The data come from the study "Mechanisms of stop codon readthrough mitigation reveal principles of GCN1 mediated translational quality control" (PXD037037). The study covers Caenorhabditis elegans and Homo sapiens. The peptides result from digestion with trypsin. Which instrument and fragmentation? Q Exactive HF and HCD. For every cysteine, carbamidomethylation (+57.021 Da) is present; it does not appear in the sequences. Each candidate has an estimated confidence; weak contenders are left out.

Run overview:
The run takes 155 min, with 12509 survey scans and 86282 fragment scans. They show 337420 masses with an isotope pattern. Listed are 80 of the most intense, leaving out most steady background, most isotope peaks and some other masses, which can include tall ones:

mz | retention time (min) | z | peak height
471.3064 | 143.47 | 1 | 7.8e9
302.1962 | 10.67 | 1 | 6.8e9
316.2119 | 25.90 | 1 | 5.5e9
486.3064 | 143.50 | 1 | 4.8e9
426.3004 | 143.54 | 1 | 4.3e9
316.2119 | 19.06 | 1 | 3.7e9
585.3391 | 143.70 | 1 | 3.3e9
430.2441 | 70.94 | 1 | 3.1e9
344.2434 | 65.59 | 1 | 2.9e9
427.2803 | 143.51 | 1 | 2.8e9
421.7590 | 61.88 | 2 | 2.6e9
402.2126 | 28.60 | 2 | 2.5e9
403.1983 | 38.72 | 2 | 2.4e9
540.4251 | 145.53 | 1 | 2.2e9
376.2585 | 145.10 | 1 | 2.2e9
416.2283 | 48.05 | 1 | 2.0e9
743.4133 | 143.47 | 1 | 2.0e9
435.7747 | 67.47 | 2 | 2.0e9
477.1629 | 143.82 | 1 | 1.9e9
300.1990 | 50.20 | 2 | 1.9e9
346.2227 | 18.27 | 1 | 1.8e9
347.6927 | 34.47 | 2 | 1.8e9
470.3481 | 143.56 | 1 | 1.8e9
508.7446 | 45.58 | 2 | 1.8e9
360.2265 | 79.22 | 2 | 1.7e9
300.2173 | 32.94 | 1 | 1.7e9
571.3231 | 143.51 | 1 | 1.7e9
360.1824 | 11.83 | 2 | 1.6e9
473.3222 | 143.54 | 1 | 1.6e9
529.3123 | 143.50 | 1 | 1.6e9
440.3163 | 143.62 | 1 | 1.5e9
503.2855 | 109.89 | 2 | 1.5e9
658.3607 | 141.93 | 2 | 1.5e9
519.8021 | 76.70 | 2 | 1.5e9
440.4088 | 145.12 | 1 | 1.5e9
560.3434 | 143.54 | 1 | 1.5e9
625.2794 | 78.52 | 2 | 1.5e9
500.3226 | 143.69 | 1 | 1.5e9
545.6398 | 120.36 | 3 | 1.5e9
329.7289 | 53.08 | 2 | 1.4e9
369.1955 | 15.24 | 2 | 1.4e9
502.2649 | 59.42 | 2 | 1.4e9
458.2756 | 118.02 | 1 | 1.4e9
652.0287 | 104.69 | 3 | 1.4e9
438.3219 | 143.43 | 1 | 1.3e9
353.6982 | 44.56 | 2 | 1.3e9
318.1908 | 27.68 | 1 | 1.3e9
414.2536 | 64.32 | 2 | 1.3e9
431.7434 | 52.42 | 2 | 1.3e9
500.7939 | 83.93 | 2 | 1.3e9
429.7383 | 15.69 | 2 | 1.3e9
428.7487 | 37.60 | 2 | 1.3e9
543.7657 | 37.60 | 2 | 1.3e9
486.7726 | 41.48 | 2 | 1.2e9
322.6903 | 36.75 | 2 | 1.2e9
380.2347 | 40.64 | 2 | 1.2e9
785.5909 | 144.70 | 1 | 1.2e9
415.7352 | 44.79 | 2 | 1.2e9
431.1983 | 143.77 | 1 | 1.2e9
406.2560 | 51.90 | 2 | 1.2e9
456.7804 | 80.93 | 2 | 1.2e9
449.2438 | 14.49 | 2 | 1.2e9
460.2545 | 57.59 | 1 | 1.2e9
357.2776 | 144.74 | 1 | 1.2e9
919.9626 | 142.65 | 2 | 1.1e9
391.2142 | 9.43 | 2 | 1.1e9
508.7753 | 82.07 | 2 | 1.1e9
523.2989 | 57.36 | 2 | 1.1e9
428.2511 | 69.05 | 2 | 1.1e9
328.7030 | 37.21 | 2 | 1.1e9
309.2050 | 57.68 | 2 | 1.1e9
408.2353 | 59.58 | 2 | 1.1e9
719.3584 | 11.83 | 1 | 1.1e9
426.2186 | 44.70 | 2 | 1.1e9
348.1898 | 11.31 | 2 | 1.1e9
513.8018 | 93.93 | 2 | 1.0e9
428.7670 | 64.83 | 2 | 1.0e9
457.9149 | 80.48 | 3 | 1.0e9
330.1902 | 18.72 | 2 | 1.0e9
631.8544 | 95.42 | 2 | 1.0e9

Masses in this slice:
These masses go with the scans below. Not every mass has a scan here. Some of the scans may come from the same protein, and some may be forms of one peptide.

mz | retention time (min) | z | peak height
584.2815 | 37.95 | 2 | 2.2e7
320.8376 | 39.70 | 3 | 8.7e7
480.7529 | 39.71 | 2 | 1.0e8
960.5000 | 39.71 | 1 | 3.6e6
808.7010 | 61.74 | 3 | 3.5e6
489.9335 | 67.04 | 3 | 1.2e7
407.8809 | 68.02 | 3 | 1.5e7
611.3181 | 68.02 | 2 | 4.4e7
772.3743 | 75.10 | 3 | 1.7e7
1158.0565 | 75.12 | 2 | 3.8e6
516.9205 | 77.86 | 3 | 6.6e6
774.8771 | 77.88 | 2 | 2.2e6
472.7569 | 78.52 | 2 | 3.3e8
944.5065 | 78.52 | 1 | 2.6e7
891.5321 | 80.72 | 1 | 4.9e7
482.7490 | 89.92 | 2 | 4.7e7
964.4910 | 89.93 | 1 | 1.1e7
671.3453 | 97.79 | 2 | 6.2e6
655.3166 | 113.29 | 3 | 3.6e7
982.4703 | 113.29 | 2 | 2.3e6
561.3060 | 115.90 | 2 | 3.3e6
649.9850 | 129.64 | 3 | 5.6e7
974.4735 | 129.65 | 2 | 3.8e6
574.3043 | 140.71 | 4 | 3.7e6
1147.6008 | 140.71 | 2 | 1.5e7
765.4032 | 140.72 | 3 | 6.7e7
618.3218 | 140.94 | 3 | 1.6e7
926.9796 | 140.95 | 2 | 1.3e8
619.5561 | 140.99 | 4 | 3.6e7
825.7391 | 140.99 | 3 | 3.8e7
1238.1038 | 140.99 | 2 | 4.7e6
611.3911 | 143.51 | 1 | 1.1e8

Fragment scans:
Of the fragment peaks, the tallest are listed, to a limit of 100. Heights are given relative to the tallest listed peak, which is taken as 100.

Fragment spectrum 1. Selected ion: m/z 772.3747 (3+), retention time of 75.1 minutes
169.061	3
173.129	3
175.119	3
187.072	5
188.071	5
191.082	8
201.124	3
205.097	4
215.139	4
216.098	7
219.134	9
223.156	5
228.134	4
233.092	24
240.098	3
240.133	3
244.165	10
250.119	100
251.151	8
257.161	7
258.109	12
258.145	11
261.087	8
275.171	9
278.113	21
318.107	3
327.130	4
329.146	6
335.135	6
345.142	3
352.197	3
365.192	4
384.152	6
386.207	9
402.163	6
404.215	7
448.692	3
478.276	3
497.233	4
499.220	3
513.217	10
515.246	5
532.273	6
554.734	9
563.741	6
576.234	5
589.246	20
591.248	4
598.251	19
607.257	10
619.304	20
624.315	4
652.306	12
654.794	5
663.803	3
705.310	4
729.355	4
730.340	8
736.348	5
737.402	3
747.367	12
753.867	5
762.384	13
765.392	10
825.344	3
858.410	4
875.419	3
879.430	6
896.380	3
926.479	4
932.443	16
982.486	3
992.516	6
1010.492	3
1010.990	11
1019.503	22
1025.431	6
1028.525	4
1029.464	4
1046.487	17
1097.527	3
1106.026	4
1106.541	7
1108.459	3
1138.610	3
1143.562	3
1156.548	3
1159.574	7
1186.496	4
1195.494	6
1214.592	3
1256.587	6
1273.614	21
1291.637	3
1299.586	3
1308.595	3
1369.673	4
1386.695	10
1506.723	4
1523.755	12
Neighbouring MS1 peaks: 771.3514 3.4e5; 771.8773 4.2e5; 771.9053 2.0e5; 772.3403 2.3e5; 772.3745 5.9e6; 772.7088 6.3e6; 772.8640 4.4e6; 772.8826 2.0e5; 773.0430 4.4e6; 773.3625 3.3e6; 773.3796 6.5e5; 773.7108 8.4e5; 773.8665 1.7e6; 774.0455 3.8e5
Rank 1: NYGENTIHININGQQSQEQK (secure)
Source protein: Vitellogenin-6 (vit-6, P18948)
Peaks accounted for:
mz,ion
169.061,int(GE-H2O)
187.072,int(GE)
215.139,int(TI)
216.098,int(NT)
223.156,int(IH-CO)
228.134,int(IN)
240.098,int(QE-H2O)
250.119,a2
251.151,int(IH)
257.161,y2-H2O
258.109,int(QE)
258.145,y2-NH3
261.087,b2-NH3
275.171,y2
278.113,b2
318.107,b3-NH3
327.130,int(ENT-H2O)
335.135,b3
345.142,int(ENT)
352.197,int(TIH)
365.192,int(HIN)
386.207,y3-H2O
402.163,int(GENT)
404.215,y3
478.276,int(IHIN)
515.246,y4-NH3
532.273,y4
619.304,y5
729.355,y6-H2O
730.340,y6-NH3
747.367,y6
753.867,y13-NH3++
762.384,y13++
875.419,y7
932.443,y8
982.486,y17-NH3++
1010.492,y18-H2O++
1010.990,y18-NH3++
1019.503,y18++
1029.464,y9-NH3
1046.487,y9
1156.548,b10
1159.574,y10
1256.587,y11-NH3
1273.614,y11
1369.673,y12-NH3
1386.695,y12
1506.723,y13-NH3
1523.755,y13

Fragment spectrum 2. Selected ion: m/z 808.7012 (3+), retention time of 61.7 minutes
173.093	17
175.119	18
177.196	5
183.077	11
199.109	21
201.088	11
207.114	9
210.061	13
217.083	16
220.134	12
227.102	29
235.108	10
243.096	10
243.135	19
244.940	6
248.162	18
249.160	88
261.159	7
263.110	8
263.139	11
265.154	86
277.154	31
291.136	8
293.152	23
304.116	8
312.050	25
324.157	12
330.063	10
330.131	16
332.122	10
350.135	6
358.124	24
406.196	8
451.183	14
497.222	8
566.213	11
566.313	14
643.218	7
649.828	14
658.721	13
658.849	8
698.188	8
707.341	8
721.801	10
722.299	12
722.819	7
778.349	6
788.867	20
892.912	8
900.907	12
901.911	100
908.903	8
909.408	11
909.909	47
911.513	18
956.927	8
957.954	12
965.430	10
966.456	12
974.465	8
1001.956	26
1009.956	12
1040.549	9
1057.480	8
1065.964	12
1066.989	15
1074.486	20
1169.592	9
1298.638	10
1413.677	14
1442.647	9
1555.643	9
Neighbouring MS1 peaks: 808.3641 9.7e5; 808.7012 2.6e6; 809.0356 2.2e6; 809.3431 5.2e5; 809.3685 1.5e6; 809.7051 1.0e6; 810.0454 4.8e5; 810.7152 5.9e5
Rank 1: YLEAEP[Oxidation]EYDEEEHREQITK (favoured)
Source protein: Vitellogenin-6 (vit-6, P18948), if the peptide is right
Peaks accounted for:
mz,ion
248.162,y2
249.160,a2
277.154,b2
330.131,int(EAE)
406.196,b3
649.828,y10++
707.341,y11++
788.867,y12++
900.907,y14-H2O++
909.909,y14++
911.513,y7
965.430,y15-H2O++
1009.956,y16++
1040.549,y8
1065.964,y17-NH3++
1074.486,y17++
1169.592,y9
1298.638,y10
1413.677,y11

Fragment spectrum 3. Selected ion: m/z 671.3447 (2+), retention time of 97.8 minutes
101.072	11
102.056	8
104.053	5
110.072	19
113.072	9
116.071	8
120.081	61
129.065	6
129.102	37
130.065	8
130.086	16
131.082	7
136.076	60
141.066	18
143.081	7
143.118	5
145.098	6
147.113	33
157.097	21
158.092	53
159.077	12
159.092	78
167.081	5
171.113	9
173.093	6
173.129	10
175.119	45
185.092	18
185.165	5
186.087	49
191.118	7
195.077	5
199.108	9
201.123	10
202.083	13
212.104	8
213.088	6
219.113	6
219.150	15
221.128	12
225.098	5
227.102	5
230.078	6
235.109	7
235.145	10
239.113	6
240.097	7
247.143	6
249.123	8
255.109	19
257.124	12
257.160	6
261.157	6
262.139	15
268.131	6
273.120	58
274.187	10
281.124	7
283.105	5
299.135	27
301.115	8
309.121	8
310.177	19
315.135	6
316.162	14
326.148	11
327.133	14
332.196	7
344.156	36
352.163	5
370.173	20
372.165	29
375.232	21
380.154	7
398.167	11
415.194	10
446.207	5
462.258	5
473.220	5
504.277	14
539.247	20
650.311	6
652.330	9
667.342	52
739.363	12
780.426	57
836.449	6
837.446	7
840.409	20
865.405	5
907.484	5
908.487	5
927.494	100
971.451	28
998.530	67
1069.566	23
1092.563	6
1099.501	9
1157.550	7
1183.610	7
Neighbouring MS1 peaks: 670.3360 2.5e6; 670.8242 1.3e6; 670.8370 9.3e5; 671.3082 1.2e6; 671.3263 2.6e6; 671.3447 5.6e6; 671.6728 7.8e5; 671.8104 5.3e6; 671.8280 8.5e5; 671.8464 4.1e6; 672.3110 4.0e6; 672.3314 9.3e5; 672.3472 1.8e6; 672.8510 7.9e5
Rank 1: ASNAAFLYETVR (secure)
Source protein: Vitellogenin-6 (vit-6, P18948)
Peaks accounted for:
mz,ion
102.056,Imm-E
120.081,Imm-F
131.082,a2
136.076,Imm-Y
141.066,b2-H2O
143.081,int(AA)
158.092,y1-NH3
159.077,b2
173.129,int(TV-CO)
175.119,y1
186.087,int(NA)
191.118,int(AF-CO)
201.123,int(TV)
202.083,int(SN)
219.113,int(AF)
255.109,b3-H2O
257.124,int(NAA)
257.160,y2-NH3
261.157,int(FL)
273.120,b3
274.187,y2
316.162,a4
326.148,b4-H2O
327.133,b4-NH3
332.196,int(AFL)
344.156,b4
375.232,y3
398.167,b5-NH3
415.194,b5
504.277,y4
650.311,y5-NH3
667.342,y5
780.426,y6
927.494,y7
998.530,y8
1069.566,y9
1183.610,y10

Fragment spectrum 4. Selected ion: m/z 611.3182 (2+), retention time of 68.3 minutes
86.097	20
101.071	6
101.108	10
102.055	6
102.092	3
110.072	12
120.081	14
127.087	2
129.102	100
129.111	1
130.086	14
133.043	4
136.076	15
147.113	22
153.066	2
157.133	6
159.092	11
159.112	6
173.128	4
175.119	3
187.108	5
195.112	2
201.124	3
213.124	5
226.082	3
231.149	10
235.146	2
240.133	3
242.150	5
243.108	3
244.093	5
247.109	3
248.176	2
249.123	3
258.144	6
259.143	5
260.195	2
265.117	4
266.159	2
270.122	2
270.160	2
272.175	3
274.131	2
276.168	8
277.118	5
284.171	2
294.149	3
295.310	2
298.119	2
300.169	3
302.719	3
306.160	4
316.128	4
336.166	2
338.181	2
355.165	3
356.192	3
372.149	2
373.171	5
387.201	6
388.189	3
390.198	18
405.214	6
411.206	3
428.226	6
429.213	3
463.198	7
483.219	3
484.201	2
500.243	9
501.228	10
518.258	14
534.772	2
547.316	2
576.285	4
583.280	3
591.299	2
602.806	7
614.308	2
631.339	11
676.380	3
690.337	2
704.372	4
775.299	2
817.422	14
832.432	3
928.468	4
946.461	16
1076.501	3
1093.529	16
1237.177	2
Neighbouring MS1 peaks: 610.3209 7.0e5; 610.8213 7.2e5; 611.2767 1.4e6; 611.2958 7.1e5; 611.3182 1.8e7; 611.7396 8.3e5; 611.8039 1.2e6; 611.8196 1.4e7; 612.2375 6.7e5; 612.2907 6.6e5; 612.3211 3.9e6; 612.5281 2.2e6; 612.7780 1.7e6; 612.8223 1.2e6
Rank 1: KFEWLQNEK (secure)
Source protein: Vitellogenin-6 (vit-6, P18948)
Peaks accounted for:
mz,ion
86.097,Imm-L/I
101.071,Imm-Q
101.108,a1
102.055,Imm-E
120.081,Imm-F
129.102,y1-H2O
130.086,y1-NH3
147.113,y1
159.092,Imm-W
226.082,int(NE-H2O)
242.150,int(LQ)
243.108,int(QN)
244.093,int(NE)
248.176,a2
249.123,int(FE-CO)
258.144,y2-H2O
259.143,b2-NH3
272.175,int(WL-CO)
276.168,b2
277.118,int(FE)
298.119,int(EW-H2O)
300.169,int(WL)
316.128,int(EW)
356.192,int(LQN)
372.149,int(QNE)
373.171,y3-NH3
387.201,b3-H2O
388.189,b3-NH3
390.198,y3
405.214,b3
428.226,int(WLQ)
429.213,int(EWL)
463.198,int(FEW)
500.243,y4-H2O
501.228,y4-NH3
518.258,y4
576.285,int(FEWL)
591.299,b4
602.806,precursor-NH3++
614.308,y5-NH3
631.339,y5
676.380,a5
704.372,b5
817.422,y6
832.432,b6
928.468,b7-H2O
946.461,b7
1076.501,y8-NH3
1093.529,y8

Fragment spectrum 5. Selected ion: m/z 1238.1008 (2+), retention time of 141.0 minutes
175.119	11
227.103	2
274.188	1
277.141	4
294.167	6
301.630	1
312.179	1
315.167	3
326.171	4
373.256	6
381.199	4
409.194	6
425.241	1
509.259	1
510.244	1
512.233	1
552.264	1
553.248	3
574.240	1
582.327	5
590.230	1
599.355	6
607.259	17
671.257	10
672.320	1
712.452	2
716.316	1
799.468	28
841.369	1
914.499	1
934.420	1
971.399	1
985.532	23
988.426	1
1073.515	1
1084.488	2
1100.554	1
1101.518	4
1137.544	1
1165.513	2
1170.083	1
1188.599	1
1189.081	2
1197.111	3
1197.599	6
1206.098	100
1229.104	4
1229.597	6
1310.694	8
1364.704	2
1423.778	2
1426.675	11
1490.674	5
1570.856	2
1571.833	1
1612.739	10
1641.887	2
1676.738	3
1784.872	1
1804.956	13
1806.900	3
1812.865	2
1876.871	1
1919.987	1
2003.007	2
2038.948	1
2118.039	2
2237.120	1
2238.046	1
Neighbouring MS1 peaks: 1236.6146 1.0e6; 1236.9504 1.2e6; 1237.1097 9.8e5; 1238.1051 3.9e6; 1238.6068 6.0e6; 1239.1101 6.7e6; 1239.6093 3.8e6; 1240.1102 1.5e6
Rank 1: HRDM[Oxidation]DYAFLPIDADSIPEVVR (secure)
Source protein: Vitellogenin-6 (vit-6, P18948)
Peaks accounted for:
mz,ion
175.119,y1
227.103,int(PE)
274.188,y2
277.141,b2-NH3
294.167,b2
326.171,int(PID)
373.256,y3
381.199,a3
409.194,b3
425.241,int(PEVV)
512.233,int(PIDAD)
582.327,y5-NH3
599.355,y5
607.259,b5-CH4SO
671.257,b5
799.468,y7
914.499,y8
985.532,y9
988.426,b8-CH4SO
1100.554,y10
1101.518,b19++
1165.513,b9
1206.098,precursor-CH4SO++
1229.104,precursor-H2O++
1229.597,precursor-NH3++
1310.694,y12
1423.778,y13
1426.675,b12-CH4SO
1490.674,b12
1570.856,y14
1612.739,b14-CH4SO
1641.887,y15
1676.738,b14
1804.956,y16
1812.865,b16-CH4SO
1876.871,b16
1919.987,y17
2003.007,y18-CH4SO
2038.948,b18-CH4SO
2118.039,y19-CH4SO

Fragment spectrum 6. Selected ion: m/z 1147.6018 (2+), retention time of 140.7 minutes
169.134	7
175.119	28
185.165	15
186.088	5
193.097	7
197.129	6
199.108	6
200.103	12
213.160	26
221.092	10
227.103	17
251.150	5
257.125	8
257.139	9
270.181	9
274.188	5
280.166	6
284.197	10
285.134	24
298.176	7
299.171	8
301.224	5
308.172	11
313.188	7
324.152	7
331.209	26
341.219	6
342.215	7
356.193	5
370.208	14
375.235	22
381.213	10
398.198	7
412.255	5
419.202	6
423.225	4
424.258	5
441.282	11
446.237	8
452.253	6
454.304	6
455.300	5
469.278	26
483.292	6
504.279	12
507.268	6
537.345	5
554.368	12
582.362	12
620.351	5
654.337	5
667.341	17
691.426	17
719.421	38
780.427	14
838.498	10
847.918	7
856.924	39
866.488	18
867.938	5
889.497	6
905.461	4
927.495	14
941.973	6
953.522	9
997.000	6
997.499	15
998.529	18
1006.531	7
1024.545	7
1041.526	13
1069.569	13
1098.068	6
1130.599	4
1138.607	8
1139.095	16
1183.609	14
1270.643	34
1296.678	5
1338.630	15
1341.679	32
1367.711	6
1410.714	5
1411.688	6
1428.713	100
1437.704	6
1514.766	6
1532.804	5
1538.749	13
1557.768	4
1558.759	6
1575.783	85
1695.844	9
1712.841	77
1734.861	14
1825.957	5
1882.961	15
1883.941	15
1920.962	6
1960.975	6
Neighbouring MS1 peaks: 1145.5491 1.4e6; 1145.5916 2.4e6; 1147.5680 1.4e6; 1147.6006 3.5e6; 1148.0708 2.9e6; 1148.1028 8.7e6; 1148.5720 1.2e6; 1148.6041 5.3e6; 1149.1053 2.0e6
Relative to scan 3, this peptide measures about 952.51 Da heavier. The peaks in common include that scan's y3, y4, y5, y6, y7, y8, y9 and y10. Moved by the same mass: that scan's b4 to 1296.678 (b13 here), b5 to 1367.711 (b14 here).
Rank 1: VLAQGIHFSASNAAFLYETVR (secure)
Source protein: Vitellogenin-6 (vit-6, P18948)
Peaks accounted for:
mz,ion
175.119,y1
185.165,a2
186.088,int(QG)
200.103,int(AQ)
213.160,b2
251.150,int(IH)
257.125,int(AQG)
257.139,int(HF-CO)
274.188,y2
284.197,b3
285.134,int(HF)
299.171,int(QGI)
308.172,int(GIH)
313.188,int(LAQ)
370.208,int(LAQG)
375.235,y3
412.255,b4
441.282,a5
452.253,b5-NH3
469.278,b5
504.279,y4
554.368,a6
582.362,b6
667.341,y5
691.426,a7
719.421,b7
780.427,y6
838.498,a8
847.918,y15-H2O++
856.924,y15++
866.488,b8
927.495,y7
941.973,y17++
953.522,b9
997.000,y18-H2O++
997.499,y18-NH3++
998.529,y8
1041.526,y19++
1069.569,y9
1098.068,y20++
1139.095,precursor-NH3++
1183.609,y10
1270.643,y11
1296.678,b13
1341.679,y12
1367.711,b14
1410.714,y13-H2O
1411.688,y13-NH3
1428.713,y13
1514.766,b15
1557.768,y14-H2O
1558.759,y14-NH3
1575.783,y14
1712.841,y15
1882.961,y17

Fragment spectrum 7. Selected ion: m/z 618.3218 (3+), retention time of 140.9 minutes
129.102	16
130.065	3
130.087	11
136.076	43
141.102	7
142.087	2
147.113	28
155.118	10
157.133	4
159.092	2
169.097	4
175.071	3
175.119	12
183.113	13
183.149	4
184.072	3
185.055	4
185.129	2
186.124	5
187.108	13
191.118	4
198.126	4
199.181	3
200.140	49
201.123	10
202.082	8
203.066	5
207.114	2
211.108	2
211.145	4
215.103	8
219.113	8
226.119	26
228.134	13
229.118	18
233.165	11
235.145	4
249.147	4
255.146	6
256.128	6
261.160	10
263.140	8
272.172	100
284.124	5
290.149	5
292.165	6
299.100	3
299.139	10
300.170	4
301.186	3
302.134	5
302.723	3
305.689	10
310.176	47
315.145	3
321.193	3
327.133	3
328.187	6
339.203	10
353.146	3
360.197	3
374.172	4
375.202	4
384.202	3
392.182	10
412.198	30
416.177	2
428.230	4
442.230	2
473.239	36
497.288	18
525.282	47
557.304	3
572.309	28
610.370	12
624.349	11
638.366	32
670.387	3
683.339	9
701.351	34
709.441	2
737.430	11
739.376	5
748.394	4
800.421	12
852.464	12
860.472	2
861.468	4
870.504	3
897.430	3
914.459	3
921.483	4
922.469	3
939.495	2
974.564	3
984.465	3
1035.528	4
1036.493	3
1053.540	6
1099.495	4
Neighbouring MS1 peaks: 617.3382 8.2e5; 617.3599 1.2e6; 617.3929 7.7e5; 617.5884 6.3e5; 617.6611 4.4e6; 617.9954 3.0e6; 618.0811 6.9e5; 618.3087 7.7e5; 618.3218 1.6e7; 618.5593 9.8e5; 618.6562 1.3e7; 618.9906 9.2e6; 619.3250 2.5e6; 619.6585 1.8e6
Rank 1: IPQWIVDSNVEVYYK (secure)
Source protein: Vitellogenin-6 (vit-6, P18948)
Peaks accounted for:
mz,ion
129.102,y1-H2O
130.087,y1-NH3
136.076,Imm-Y
147.113,y1
159.092,Imm-W
175.071,int(DS-CO)
183.149,a2
184.072,int(SN-H2O)
185.055,int(DS-H2O)
187.108,int(VD-CO)
198.126,int(PQ-CO)
201.123,int(VE-CO)
202.082,int(SN)
203.066,int(DS)
211.108,int(VE-H2O)
211.145,b2
215.103,int(VD)
226.119,int(PQ)
229.118,int(VE)
235.145,int(VY-CO)
263.140,int(VY)
284.124,int(VDS-H2O)
292.165,y2-H2O
299.139,int(YY-CO)
300.170,int(WI)
302.134,int(VDS)
310.176,y2
315.145,int(QW)
321.193,b3-H2O
327.133,int(YY)
328.187,int(IVD)
339.203,b3
374.172,int(EVY-H2O)
392.182,int(EVY)
412.198,int(PQW)
416.177,int(VDSN)
428.230,int(QWI)
442.230,int(NVEV)
473.239,y3
497.288,a4
525.282,b4
572.309,y4
610.370,a5
624.349,int(PQWIV)
638.366,b5
683.339,y5-H2O
701.351,y5
709.441,a6
737.430,b6
739.376,int(PQWIVD)
800.421,y6
852.464,b7
897.430,y7-NH3
914.459,y7
921.483,b8-H2O
922.469,b8-NH3
939.495,b8
984.465,y8-NH3
1035.528,b9-H2O
1053.540,b9
1099.495,y9-NH3

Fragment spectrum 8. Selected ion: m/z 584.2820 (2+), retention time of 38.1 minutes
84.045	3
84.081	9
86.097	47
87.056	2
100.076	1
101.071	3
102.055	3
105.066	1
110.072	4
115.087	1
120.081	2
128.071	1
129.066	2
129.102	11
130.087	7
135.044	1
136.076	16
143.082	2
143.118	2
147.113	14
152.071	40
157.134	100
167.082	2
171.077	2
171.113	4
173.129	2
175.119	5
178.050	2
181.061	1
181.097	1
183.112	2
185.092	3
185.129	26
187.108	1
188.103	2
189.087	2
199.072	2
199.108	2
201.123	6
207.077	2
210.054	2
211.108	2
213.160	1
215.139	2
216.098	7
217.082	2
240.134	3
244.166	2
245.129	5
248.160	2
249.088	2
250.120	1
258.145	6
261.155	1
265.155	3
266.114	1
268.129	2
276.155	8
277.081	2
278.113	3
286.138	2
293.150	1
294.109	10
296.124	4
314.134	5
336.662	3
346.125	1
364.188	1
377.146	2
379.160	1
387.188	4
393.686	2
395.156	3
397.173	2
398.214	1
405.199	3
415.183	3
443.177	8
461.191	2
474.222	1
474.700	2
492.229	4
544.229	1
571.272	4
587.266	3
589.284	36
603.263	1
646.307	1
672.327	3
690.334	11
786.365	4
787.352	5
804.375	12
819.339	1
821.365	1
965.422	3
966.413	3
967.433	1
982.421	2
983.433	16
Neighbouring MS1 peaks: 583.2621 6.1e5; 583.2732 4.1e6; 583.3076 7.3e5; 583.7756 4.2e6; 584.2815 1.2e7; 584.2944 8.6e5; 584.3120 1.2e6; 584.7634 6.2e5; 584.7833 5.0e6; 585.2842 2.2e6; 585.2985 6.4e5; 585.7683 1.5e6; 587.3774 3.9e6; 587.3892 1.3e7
Rank 1: unidentified

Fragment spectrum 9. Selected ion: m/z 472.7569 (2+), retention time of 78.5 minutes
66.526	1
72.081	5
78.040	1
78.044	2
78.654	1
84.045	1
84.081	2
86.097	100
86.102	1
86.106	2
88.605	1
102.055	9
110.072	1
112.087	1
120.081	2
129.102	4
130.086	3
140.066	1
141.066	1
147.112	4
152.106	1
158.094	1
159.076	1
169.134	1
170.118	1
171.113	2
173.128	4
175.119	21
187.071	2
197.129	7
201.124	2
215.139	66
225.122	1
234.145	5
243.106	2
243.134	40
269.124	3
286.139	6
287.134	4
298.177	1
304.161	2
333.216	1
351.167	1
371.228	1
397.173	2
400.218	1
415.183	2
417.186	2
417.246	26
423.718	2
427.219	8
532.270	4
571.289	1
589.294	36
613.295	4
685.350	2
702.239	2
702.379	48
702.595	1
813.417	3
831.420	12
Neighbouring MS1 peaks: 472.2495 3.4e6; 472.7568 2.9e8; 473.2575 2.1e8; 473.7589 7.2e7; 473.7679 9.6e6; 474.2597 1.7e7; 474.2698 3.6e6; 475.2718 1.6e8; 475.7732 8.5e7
Rank 1: LEIGDIER (secure)
Source protein: Vitellogenin-6 (vit-6, P18948)
Peaks accounted for:
mz,ion
84.045,Imm-E-H2O
86.097,Imm-L/I
102.055,Imm-E
112.087,Imm-R-NH3
158.094,y1-NH3
171.113,int(IG)
175.119,y1
215.139,a2
225.122,b2-H2O
243.134,b2
286.139,int(IGD)
287.134,y2-NH3
304.161,y2
400.218,y3-NH3
415.183,int(EIGD)
417.246,y3
532.270,y4
571.289,y5-H2O
589.294,y5
685.350,y6-NH3
702.379,y6
813.417,y7-H2O
831.420,y7

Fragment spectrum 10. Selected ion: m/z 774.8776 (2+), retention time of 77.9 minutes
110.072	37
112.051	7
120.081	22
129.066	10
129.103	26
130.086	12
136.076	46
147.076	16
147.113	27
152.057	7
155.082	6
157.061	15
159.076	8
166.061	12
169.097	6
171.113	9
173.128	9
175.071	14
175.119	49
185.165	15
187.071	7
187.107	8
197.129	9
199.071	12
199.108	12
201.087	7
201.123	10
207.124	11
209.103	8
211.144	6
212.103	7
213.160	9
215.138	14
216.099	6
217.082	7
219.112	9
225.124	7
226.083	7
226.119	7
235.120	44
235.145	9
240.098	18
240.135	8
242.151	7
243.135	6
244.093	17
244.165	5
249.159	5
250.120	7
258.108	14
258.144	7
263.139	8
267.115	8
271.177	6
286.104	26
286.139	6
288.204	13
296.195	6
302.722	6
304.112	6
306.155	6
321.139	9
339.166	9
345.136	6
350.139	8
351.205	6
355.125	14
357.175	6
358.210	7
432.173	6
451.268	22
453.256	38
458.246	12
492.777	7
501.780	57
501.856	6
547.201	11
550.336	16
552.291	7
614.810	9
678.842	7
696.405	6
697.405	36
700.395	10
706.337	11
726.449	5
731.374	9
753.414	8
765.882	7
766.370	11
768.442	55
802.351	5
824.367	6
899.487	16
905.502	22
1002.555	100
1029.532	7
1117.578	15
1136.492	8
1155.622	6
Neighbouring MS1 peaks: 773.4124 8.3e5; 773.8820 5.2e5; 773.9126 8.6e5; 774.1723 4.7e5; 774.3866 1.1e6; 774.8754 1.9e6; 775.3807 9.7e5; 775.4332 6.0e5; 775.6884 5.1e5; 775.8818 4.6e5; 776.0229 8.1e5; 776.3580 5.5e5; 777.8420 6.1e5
Rank 1: SSEQDPHAFVYIR (secure)
Source protein: Vitellogenin-6 (vit-6, P18948)
Peaks accounted for:
mz,ion
110.072,Imm-H
120.081,Imm-F
136.076,Imm-Y
147.076,a2
157.061,b2-H2O
175.071,b2
175.119,y1
199.071,int(SE-H2O)
207.124,int(PH-CO)
209.103,int(HA)
216.099,int(QD-CO)
217.082,int(SE)
219.112,int(AF)
235.120,int(PH)
235.145,int(VY-CO)
240.098,int(EQ-H2O)
244.093,int(QD)
258.108,int(EQ)
263.139,int(VY)
271.177,y2-NH3
286.104,b3-H2O
288.204,y2
304.112,b3
306.155,int(PHA)
432.173,b4
451.268,y3
453.256,y7++
501.780,y8++
547.201,b5
550.336,y4
552.291,int(PHAFV)
614.810,y10-NH3++
678.842,y11-H2O++
697.405,y5
766.370,precursor-NH3++
768.442,y6
905.502,y7
1002.555,y8
1117.578,y9

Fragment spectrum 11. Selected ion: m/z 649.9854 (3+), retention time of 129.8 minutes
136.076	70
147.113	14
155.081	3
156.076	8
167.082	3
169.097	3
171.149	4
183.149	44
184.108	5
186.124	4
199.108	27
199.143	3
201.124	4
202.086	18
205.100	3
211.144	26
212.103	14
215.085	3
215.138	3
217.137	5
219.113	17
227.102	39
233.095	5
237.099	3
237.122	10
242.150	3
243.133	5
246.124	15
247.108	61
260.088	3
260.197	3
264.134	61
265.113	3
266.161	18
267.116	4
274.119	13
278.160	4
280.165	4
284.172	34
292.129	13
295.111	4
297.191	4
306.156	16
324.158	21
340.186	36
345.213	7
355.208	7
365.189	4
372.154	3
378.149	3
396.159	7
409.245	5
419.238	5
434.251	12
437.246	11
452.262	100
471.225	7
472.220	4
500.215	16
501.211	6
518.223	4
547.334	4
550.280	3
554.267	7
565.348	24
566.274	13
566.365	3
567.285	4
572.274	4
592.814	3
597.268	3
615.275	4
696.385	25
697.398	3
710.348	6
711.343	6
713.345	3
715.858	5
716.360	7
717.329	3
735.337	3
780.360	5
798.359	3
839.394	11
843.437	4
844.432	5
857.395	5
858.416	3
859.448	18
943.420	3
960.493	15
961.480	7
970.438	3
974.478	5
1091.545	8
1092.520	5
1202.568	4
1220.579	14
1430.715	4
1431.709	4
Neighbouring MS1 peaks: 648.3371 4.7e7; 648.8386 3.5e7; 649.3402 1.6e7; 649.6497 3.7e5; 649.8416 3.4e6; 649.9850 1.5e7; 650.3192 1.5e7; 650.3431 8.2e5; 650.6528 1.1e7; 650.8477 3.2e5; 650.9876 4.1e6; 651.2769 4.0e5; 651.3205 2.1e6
Rank 1: QYPEPIEMTYMLPAHK (secure)
Source protein: Vitellogenin-6 (vit-6, P18948)
Peaks accounted for:
mz,ion
136.076,Imm-Y
147.113,y1
169.097,int(PA)
183.149,int(PI-CO)
199.108,int(PE-CO)
205.100,int(MT-CO)
211.144,int(PI)
215.085,int(MT-H2O)
215.138,int(IE-CO)
227.102,int(PE)
233.095,int(MT)
243.133,int(IE)
264.134,a2
266.161,y2-H2O
267.116,int(YM-CO)
274.119,b2-H2O
284.172,y2
292.129,b2
295.111,int(YM)
306.156,int(PAH)
340.186,y6-NH3++
355.208,y3
372.154,b3-NH3
378.149,int(MTY-H2O)
396.159,int(MTY)
419.238,int(LPAH)
434.251,y4-H2O
452.262,y4
471.225,int(PIEM)
500.215,b4-H2O
518.223,b4
565.348,y5
572.274,int(PIEMT)
597.268,b5-H2O
615.275,b5
696.385,y6
710.348,b6-H2O
711.343,b6-NH3
715.858,y12++
716.360,y12++ isotope
735.337,int(PIEMTY)
839.394,b7-H2O
857.395,b7
859.448,y7
960.493,y8
970.438,b8-H2O
1091.545,y9
1202.568,y10-H2O
1220.579,y10
1430.715,y12
1431.709,y12 isotope

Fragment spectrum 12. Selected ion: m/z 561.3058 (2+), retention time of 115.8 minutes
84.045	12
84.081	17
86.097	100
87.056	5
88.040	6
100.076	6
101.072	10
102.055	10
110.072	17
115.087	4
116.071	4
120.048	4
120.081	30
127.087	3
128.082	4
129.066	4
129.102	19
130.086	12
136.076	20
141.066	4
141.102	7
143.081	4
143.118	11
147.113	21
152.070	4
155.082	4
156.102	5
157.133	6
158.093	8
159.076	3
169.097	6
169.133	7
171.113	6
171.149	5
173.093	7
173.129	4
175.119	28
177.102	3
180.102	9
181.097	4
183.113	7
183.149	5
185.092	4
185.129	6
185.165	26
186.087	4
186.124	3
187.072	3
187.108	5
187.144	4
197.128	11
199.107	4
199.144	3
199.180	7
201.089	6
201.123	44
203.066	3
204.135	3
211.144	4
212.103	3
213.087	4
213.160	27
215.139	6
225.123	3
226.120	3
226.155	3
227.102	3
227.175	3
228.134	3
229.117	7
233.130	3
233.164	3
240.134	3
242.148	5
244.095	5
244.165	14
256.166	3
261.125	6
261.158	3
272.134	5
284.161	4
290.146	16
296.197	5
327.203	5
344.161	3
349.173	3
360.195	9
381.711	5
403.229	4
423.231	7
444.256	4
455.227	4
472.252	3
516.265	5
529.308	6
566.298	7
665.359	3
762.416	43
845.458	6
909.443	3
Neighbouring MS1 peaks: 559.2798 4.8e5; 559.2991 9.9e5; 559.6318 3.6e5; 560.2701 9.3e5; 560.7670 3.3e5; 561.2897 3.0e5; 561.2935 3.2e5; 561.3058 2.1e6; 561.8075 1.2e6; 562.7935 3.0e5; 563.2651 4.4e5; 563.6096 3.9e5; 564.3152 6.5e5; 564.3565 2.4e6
Rank 1: VLM[Oxidation]PVYLN[Deamidated]R (secure)
Source protein: Vitellogenin-6 (vit-6, P18948)
Peaks accounted for:
mz,ion
86.097,Imm-L/I
136.076,Imm-Y
158.093,y1-NH3
175.119,y1
185.165,a2
213.160,b2
272.134,y2-H2O
290.146,y2
296.197,b3-CH4SO
344.161,int(M[Oxidation]PV)
360.195,b3
381.711,y6++
403.229,y3
423.231,y7-CH4SO++
455.227,y7++
529.308,precursor-CH4SO++
566.298,y4
665.359,y5
762.416,y6
909.443,y7

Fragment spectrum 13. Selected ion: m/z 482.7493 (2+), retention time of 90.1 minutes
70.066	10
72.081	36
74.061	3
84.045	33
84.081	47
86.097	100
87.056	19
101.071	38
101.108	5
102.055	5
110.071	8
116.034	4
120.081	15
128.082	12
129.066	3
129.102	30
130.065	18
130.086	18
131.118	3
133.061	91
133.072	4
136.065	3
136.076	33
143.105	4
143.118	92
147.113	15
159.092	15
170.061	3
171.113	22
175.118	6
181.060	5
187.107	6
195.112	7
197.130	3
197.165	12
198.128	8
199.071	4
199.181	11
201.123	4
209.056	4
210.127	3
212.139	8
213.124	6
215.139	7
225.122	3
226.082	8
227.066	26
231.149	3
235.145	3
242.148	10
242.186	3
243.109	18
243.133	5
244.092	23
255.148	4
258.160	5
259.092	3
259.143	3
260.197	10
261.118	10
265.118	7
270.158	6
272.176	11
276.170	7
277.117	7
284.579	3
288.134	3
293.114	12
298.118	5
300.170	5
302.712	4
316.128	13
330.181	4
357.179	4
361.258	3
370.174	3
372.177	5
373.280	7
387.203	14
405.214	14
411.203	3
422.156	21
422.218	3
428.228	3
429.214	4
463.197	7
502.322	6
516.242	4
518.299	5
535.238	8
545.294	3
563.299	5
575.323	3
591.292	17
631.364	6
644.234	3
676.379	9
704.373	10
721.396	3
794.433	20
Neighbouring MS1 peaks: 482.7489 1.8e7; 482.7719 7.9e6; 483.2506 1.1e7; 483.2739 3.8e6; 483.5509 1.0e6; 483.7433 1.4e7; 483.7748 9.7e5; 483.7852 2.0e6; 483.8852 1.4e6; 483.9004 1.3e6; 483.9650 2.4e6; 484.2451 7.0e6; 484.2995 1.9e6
Relative to scan 4, the neutral mass is about 257.14 Da lighter. The peaks in common include scan 4's b2, b3, b4 and b5. Shifted by that mass: that scan's y3 to 133.061 (y1 here), y4 to 261.118 (y2 here).
Rank 1: KFEWLQN (probable)
Source protein: Vitellogenin-6 (vit-6, P18948)
Peaks accounted for:
mz,ion
84.045,Imm-E-H2O
84.081,Imm-K-NH3
86.097,Imm-L/I
87.056,Imm-N
101.071,Imm-Q
101.108,a1
102.055,Imm-E
116.034,y1-NH3
120.081,Imm-F
133.061,y1
159.092,Imm-W
243.109,y2-H2O
244.092,y2-NH3
258.160,b2-H2O
259.143,b2-NH3
261.118,y2
276.170,b2
357.179,y3-NH3
387.203,b3-H2O
405.214,b3
411.203,int(EWL-H2O)
428.228,int(WLQ)
429.214,int(EWL)
463.197,int(FEW)
563.299,a4
591.292,b4
676.379,a5
704.373,b5

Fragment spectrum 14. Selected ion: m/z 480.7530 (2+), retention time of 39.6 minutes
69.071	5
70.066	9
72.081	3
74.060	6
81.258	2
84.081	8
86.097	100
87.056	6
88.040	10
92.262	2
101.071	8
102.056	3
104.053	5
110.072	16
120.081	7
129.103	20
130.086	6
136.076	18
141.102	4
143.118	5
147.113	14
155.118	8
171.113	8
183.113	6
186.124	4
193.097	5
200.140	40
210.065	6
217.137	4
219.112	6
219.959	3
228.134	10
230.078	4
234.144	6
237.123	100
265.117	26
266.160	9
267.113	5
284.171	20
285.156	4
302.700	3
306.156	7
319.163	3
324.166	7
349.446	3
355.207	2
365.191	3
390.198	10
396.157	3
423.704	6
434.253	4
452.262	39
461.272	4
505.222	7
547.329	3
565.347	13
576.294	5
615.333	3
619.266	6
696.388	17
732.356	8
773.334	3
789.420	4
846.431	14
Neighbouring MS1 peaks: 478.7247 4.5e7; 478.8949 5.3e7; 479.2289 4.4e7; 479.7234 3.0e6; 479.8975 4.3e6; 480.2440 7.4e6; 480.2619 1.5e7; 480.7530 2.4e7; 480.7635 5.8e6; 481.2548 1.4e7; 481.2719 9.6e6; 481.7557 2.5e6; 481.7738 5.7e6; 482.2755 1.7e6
Relative to scan 11, the neutral mass is about 987.44 Da lighter. The peaks in common include scan 11's y1, y2, y3, y4, y5 and y6.
Rank 1: TYMLPAHK (secure)
Source protein: Vitellogenin-6 (vit-6, P18948)
Peaks accounted for:
mz,ion
70.066,Imm-P
74.060,a1
84.081,Imm-K-NH3
86.097,Imm-L/I
104.053,Imm-M
110.072,Imm-H
129.103,y1-H2O
130.086,y1-NH3
136.076,Imm-Y
147.113,y1
237.123,a2
265.117,b2
266.160,y2-H2O
284.171,y2
306.156,int(PAH)
355.207,y3
396.157,b3
434.253,y4-H2O
452.262,y4
565.347,y5
696.388,y6

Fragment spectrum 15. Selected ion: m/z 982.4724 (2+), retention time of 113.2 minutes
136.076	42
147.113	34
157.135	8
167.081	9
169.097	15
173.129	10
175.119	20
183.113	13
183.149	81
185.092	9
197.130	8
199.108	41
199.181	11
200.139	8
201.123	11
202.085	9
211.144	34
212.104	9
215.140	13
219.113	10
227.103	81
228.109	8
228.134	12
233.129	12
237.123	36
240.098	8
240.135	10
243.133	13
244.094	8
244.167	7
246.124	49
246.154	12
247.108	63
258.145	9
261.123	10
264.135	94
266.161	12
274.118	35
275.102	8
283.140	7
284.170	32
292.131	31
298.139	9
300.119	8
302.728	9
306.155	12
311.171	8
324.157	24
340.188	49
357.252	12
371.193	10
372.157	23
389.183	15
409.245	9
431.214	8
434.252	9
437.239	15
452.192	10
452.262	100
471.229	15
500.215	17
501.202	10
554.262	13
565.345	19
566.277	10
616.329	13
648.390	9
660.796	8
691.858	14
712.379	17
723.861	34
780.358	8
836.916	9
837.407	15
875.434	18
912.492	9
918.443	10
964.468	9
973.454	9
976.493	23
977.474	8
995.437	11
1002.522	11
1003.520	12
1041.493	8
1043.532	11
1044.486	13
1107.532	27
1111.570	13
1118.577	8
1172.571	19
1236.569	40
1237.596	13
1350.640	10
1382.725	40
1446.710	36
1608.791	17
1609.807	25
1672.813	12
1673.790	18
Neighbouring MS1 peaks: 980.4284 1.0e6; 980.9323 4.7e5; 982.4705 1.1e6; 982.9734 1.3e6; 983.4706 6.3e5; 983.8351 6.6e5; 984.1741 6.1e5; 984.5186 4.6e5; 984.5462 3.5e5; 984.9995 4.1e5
Relative to scan 11, the neutral mass is about 16.00 Da heavier. The peaks in common include scan 11's b2, y1, y2, y4 and y5. Shifted by that mass: scan 11's y6 to 712.379, y7 to 875.434, y8 to 976.493, y9 to 1107.532, y10 to 1236.569.
Rank 1: QYPEPIEMTYM[Oxidation]LPAHK (secure)
Source protein: Vitellogenin-6 (vit-6, P18948)
Peaks accounted for:
mz,ion
136.076,Imm-Y
147.113,y1
264.135,a2
266.161,y2-H2O
274.118,b2-H2O
275.102,b2-NH3
284.170,y2
292.131,b2
306.155,int(PAH)
324.157,int(PEP)
340.188,int(EPI)
372.157,b3-NH3
389.183,b3
434.252,y4-H2O
437.239,int(PEPI)
452.262,y4
471.229,int(PIEM)
500.215,b4-H2O
501.202,b4-NH3
554.262,y9++
565.345,y5
566.277,int(PEPIE)
691.858,y12-CH4SO++
712.379,y6
723.861,y12++
836.916,y14++
875.434,y7
912.492,y8-CH4SO
918.443,y15++
973.454,precursor-H2O++
976.493,y8
1043.532,y9-CH4SO
1107.532,y9
1172.571,y10-CH4SO
1236.569,y10
1446.710,y12
1672.813,y14

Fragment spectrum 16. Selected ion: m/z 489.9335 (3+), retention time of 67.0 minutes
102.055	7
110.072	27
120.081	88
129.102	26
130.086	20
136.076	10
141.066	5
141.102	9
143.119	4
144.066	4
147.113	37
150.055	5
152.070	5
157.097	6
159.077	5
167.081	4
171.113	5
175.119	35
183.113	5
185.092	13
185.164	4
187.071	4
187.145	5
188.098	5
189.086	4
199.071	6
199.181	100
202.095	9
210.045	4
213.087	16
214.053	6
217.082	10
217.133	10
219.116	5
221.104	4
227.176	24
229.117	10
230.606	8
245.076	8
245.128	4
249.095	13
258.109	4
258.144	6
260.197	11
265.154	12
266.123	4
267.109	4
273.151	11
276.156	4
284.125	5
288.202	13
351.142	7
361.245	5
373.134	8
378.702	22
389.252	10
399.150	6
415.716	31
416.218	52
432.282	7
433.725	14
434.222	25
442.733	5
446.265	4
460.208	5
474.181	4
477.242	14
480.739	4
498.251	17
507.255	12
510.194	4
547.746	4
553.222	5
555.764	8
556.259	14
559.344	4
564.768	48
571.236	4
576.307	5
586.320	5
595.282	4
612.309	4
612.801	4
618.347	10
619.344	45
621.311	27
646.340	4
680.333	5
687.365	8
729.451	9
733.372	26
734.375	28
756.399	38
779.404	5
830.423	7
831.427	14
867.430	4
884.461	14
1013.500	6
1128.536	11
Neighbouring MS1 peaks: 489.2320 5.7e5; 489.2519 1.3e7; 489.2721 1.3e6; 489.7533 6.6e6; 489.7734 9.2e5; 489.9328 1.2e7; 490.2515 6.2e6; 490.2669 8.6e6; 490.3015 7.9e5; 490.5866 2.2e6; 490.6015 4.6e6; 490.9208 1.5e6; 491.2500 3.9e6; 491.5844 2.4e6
Rank 1: IILN[Deamidated]EQHETTIR (secure)
Source protein: Vitellogenin-6 (vit-6, P18948)
Peaks accounted for:
mz,ion
102.055,Imm-E
110.072,Imm-H
175.119,y1
199.181,a2
217.082,int(N[Deamidated]E-CO)
227.176,b2
229.117,int(LN[Deamidated])
245.076,int(N[Deamidated]E)
258.109,int(EQ)
266.123,int(QH)
267.109,int(HE)
288.202,y2
373.134,int(N[Deamidated]EQ)
378.702,y6++
389.252,y3
416.218,b7-H2O++
433.725,y7-H2O++
434.222,y7-NH3++
442.733,y7++
480.739,b8-H2O++
498.251,y8-H2O++
507.255,y8++
510.194,int(N[Deamidated]EQH)
555.764,y9-H2O++
556.259,y9-NH3++
564.768,y9++
612.309,y10-H2O++
612.801,y10-NH3++
619.344,y5
621.311,y10++
756.399,y6
867.430,y7-NH3
884.461,y7
1013.500,y8
1128.536,y9

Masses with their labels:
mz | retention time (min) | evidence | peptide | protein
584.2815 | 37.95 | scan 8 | unassigned | -
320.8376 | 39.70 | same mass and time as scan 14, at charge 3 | TYMLPAHK | vit-6
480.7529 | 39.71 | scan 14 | TYMLPAHK | vit-6
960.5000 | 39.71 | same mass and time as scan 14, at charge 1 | TYMLPAHK | vit-6
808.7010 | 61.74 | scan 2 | YLEAEP[Oxidation]EYDEEEHREQITK (uncertain) | vit-6, if the peptide is right
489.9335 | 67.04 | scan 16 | IILN[Deamidated]EQHETTIR | vit-6
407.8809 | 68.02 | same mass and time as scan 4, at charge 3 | KFEWLQNEK | vit-6
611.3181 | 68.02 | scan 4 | KFEWLQNEK | vit-6
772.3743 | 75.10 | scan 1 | NYGENTIHININGQQSQEQK | vit-6
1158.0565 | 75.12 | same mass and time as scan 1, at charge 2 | NYGENTIHININGQQSQEQK | vit-6
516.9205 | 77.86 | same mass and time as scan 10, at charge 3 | SSEQDPHAFVYIR | vit-6
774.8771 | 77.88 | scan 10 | SSEQDPHAFVYIR | vit-6
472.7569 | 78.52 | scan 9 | LEIGDIER | vit-6
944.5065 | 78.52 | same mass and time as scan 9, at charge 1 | LEIGDIER | vit-6
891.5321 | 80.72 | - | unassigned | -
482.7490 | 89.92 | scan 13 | KFEWLQN | vit-6
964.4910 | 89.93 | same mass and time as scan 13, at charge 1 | KFEWLQN | vit-6
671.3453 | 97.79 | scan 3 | ASNAAFLYETVR | vit-6
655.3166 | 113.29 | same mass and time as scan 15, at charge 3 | QYPEPIEMTYM[Oxidation]LPAHK | vit-6
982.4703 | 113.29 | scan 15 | QYPEPIEMTYM[Oxidation]LPAHK | vit-6
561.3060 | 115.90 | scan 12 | VLM[Oxidation]PVYLN[Deamidated]R | vit-6
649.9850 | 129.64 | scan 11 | QYPEPIEMTYMLPAHK | vit-6
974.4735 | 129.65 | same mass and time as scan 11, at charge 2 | QYPEPIEMTYMLPAHK | vit-6
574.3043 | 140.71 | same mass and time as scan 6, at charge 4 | VLAQGIHFSASNAAFLYETVR | vit-6
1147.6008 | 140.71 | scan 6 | VLAQGIHFSASNAAFLYETVR | vit-6
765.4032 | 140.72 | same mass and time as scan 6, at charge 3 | VLAQGIHFSASNAAFLYETVR | vit-6
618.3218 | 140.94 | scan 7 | IPQWIVDSNVEVYYK | vit-6
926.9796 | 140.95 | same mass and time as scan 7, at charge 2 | IPQWIVDSNVEVYYK | vit-6
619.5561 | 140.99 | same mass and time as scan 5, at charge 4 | HRDM[Oxidation]DYAFLPIDADSIPEVVR | vit-6
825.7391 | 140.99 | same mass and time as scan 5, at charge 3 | HRDM[Oxidation]DYAFLPIDADSIPEVVR | vit-6
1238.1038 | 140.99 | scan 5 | HRDM[Oxidation]DYAFLPIDADSIPEVVR | vit-6
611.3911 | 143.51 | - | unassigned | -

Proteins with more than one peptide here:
- Scans 1, 3, 4, 5, 6, 7, 9, 10, 11, 12, 13, 14, 15 and 16: 13 peptides of Vitellogenin-6 (vit-6, P18948). These scans cover residues 558-569, 590-598, 792-825, 833-861, 990-1005, 1032-1046, 1101-1109 and 1181-1200 of its 1651 residues. Scan 2 may belong here too.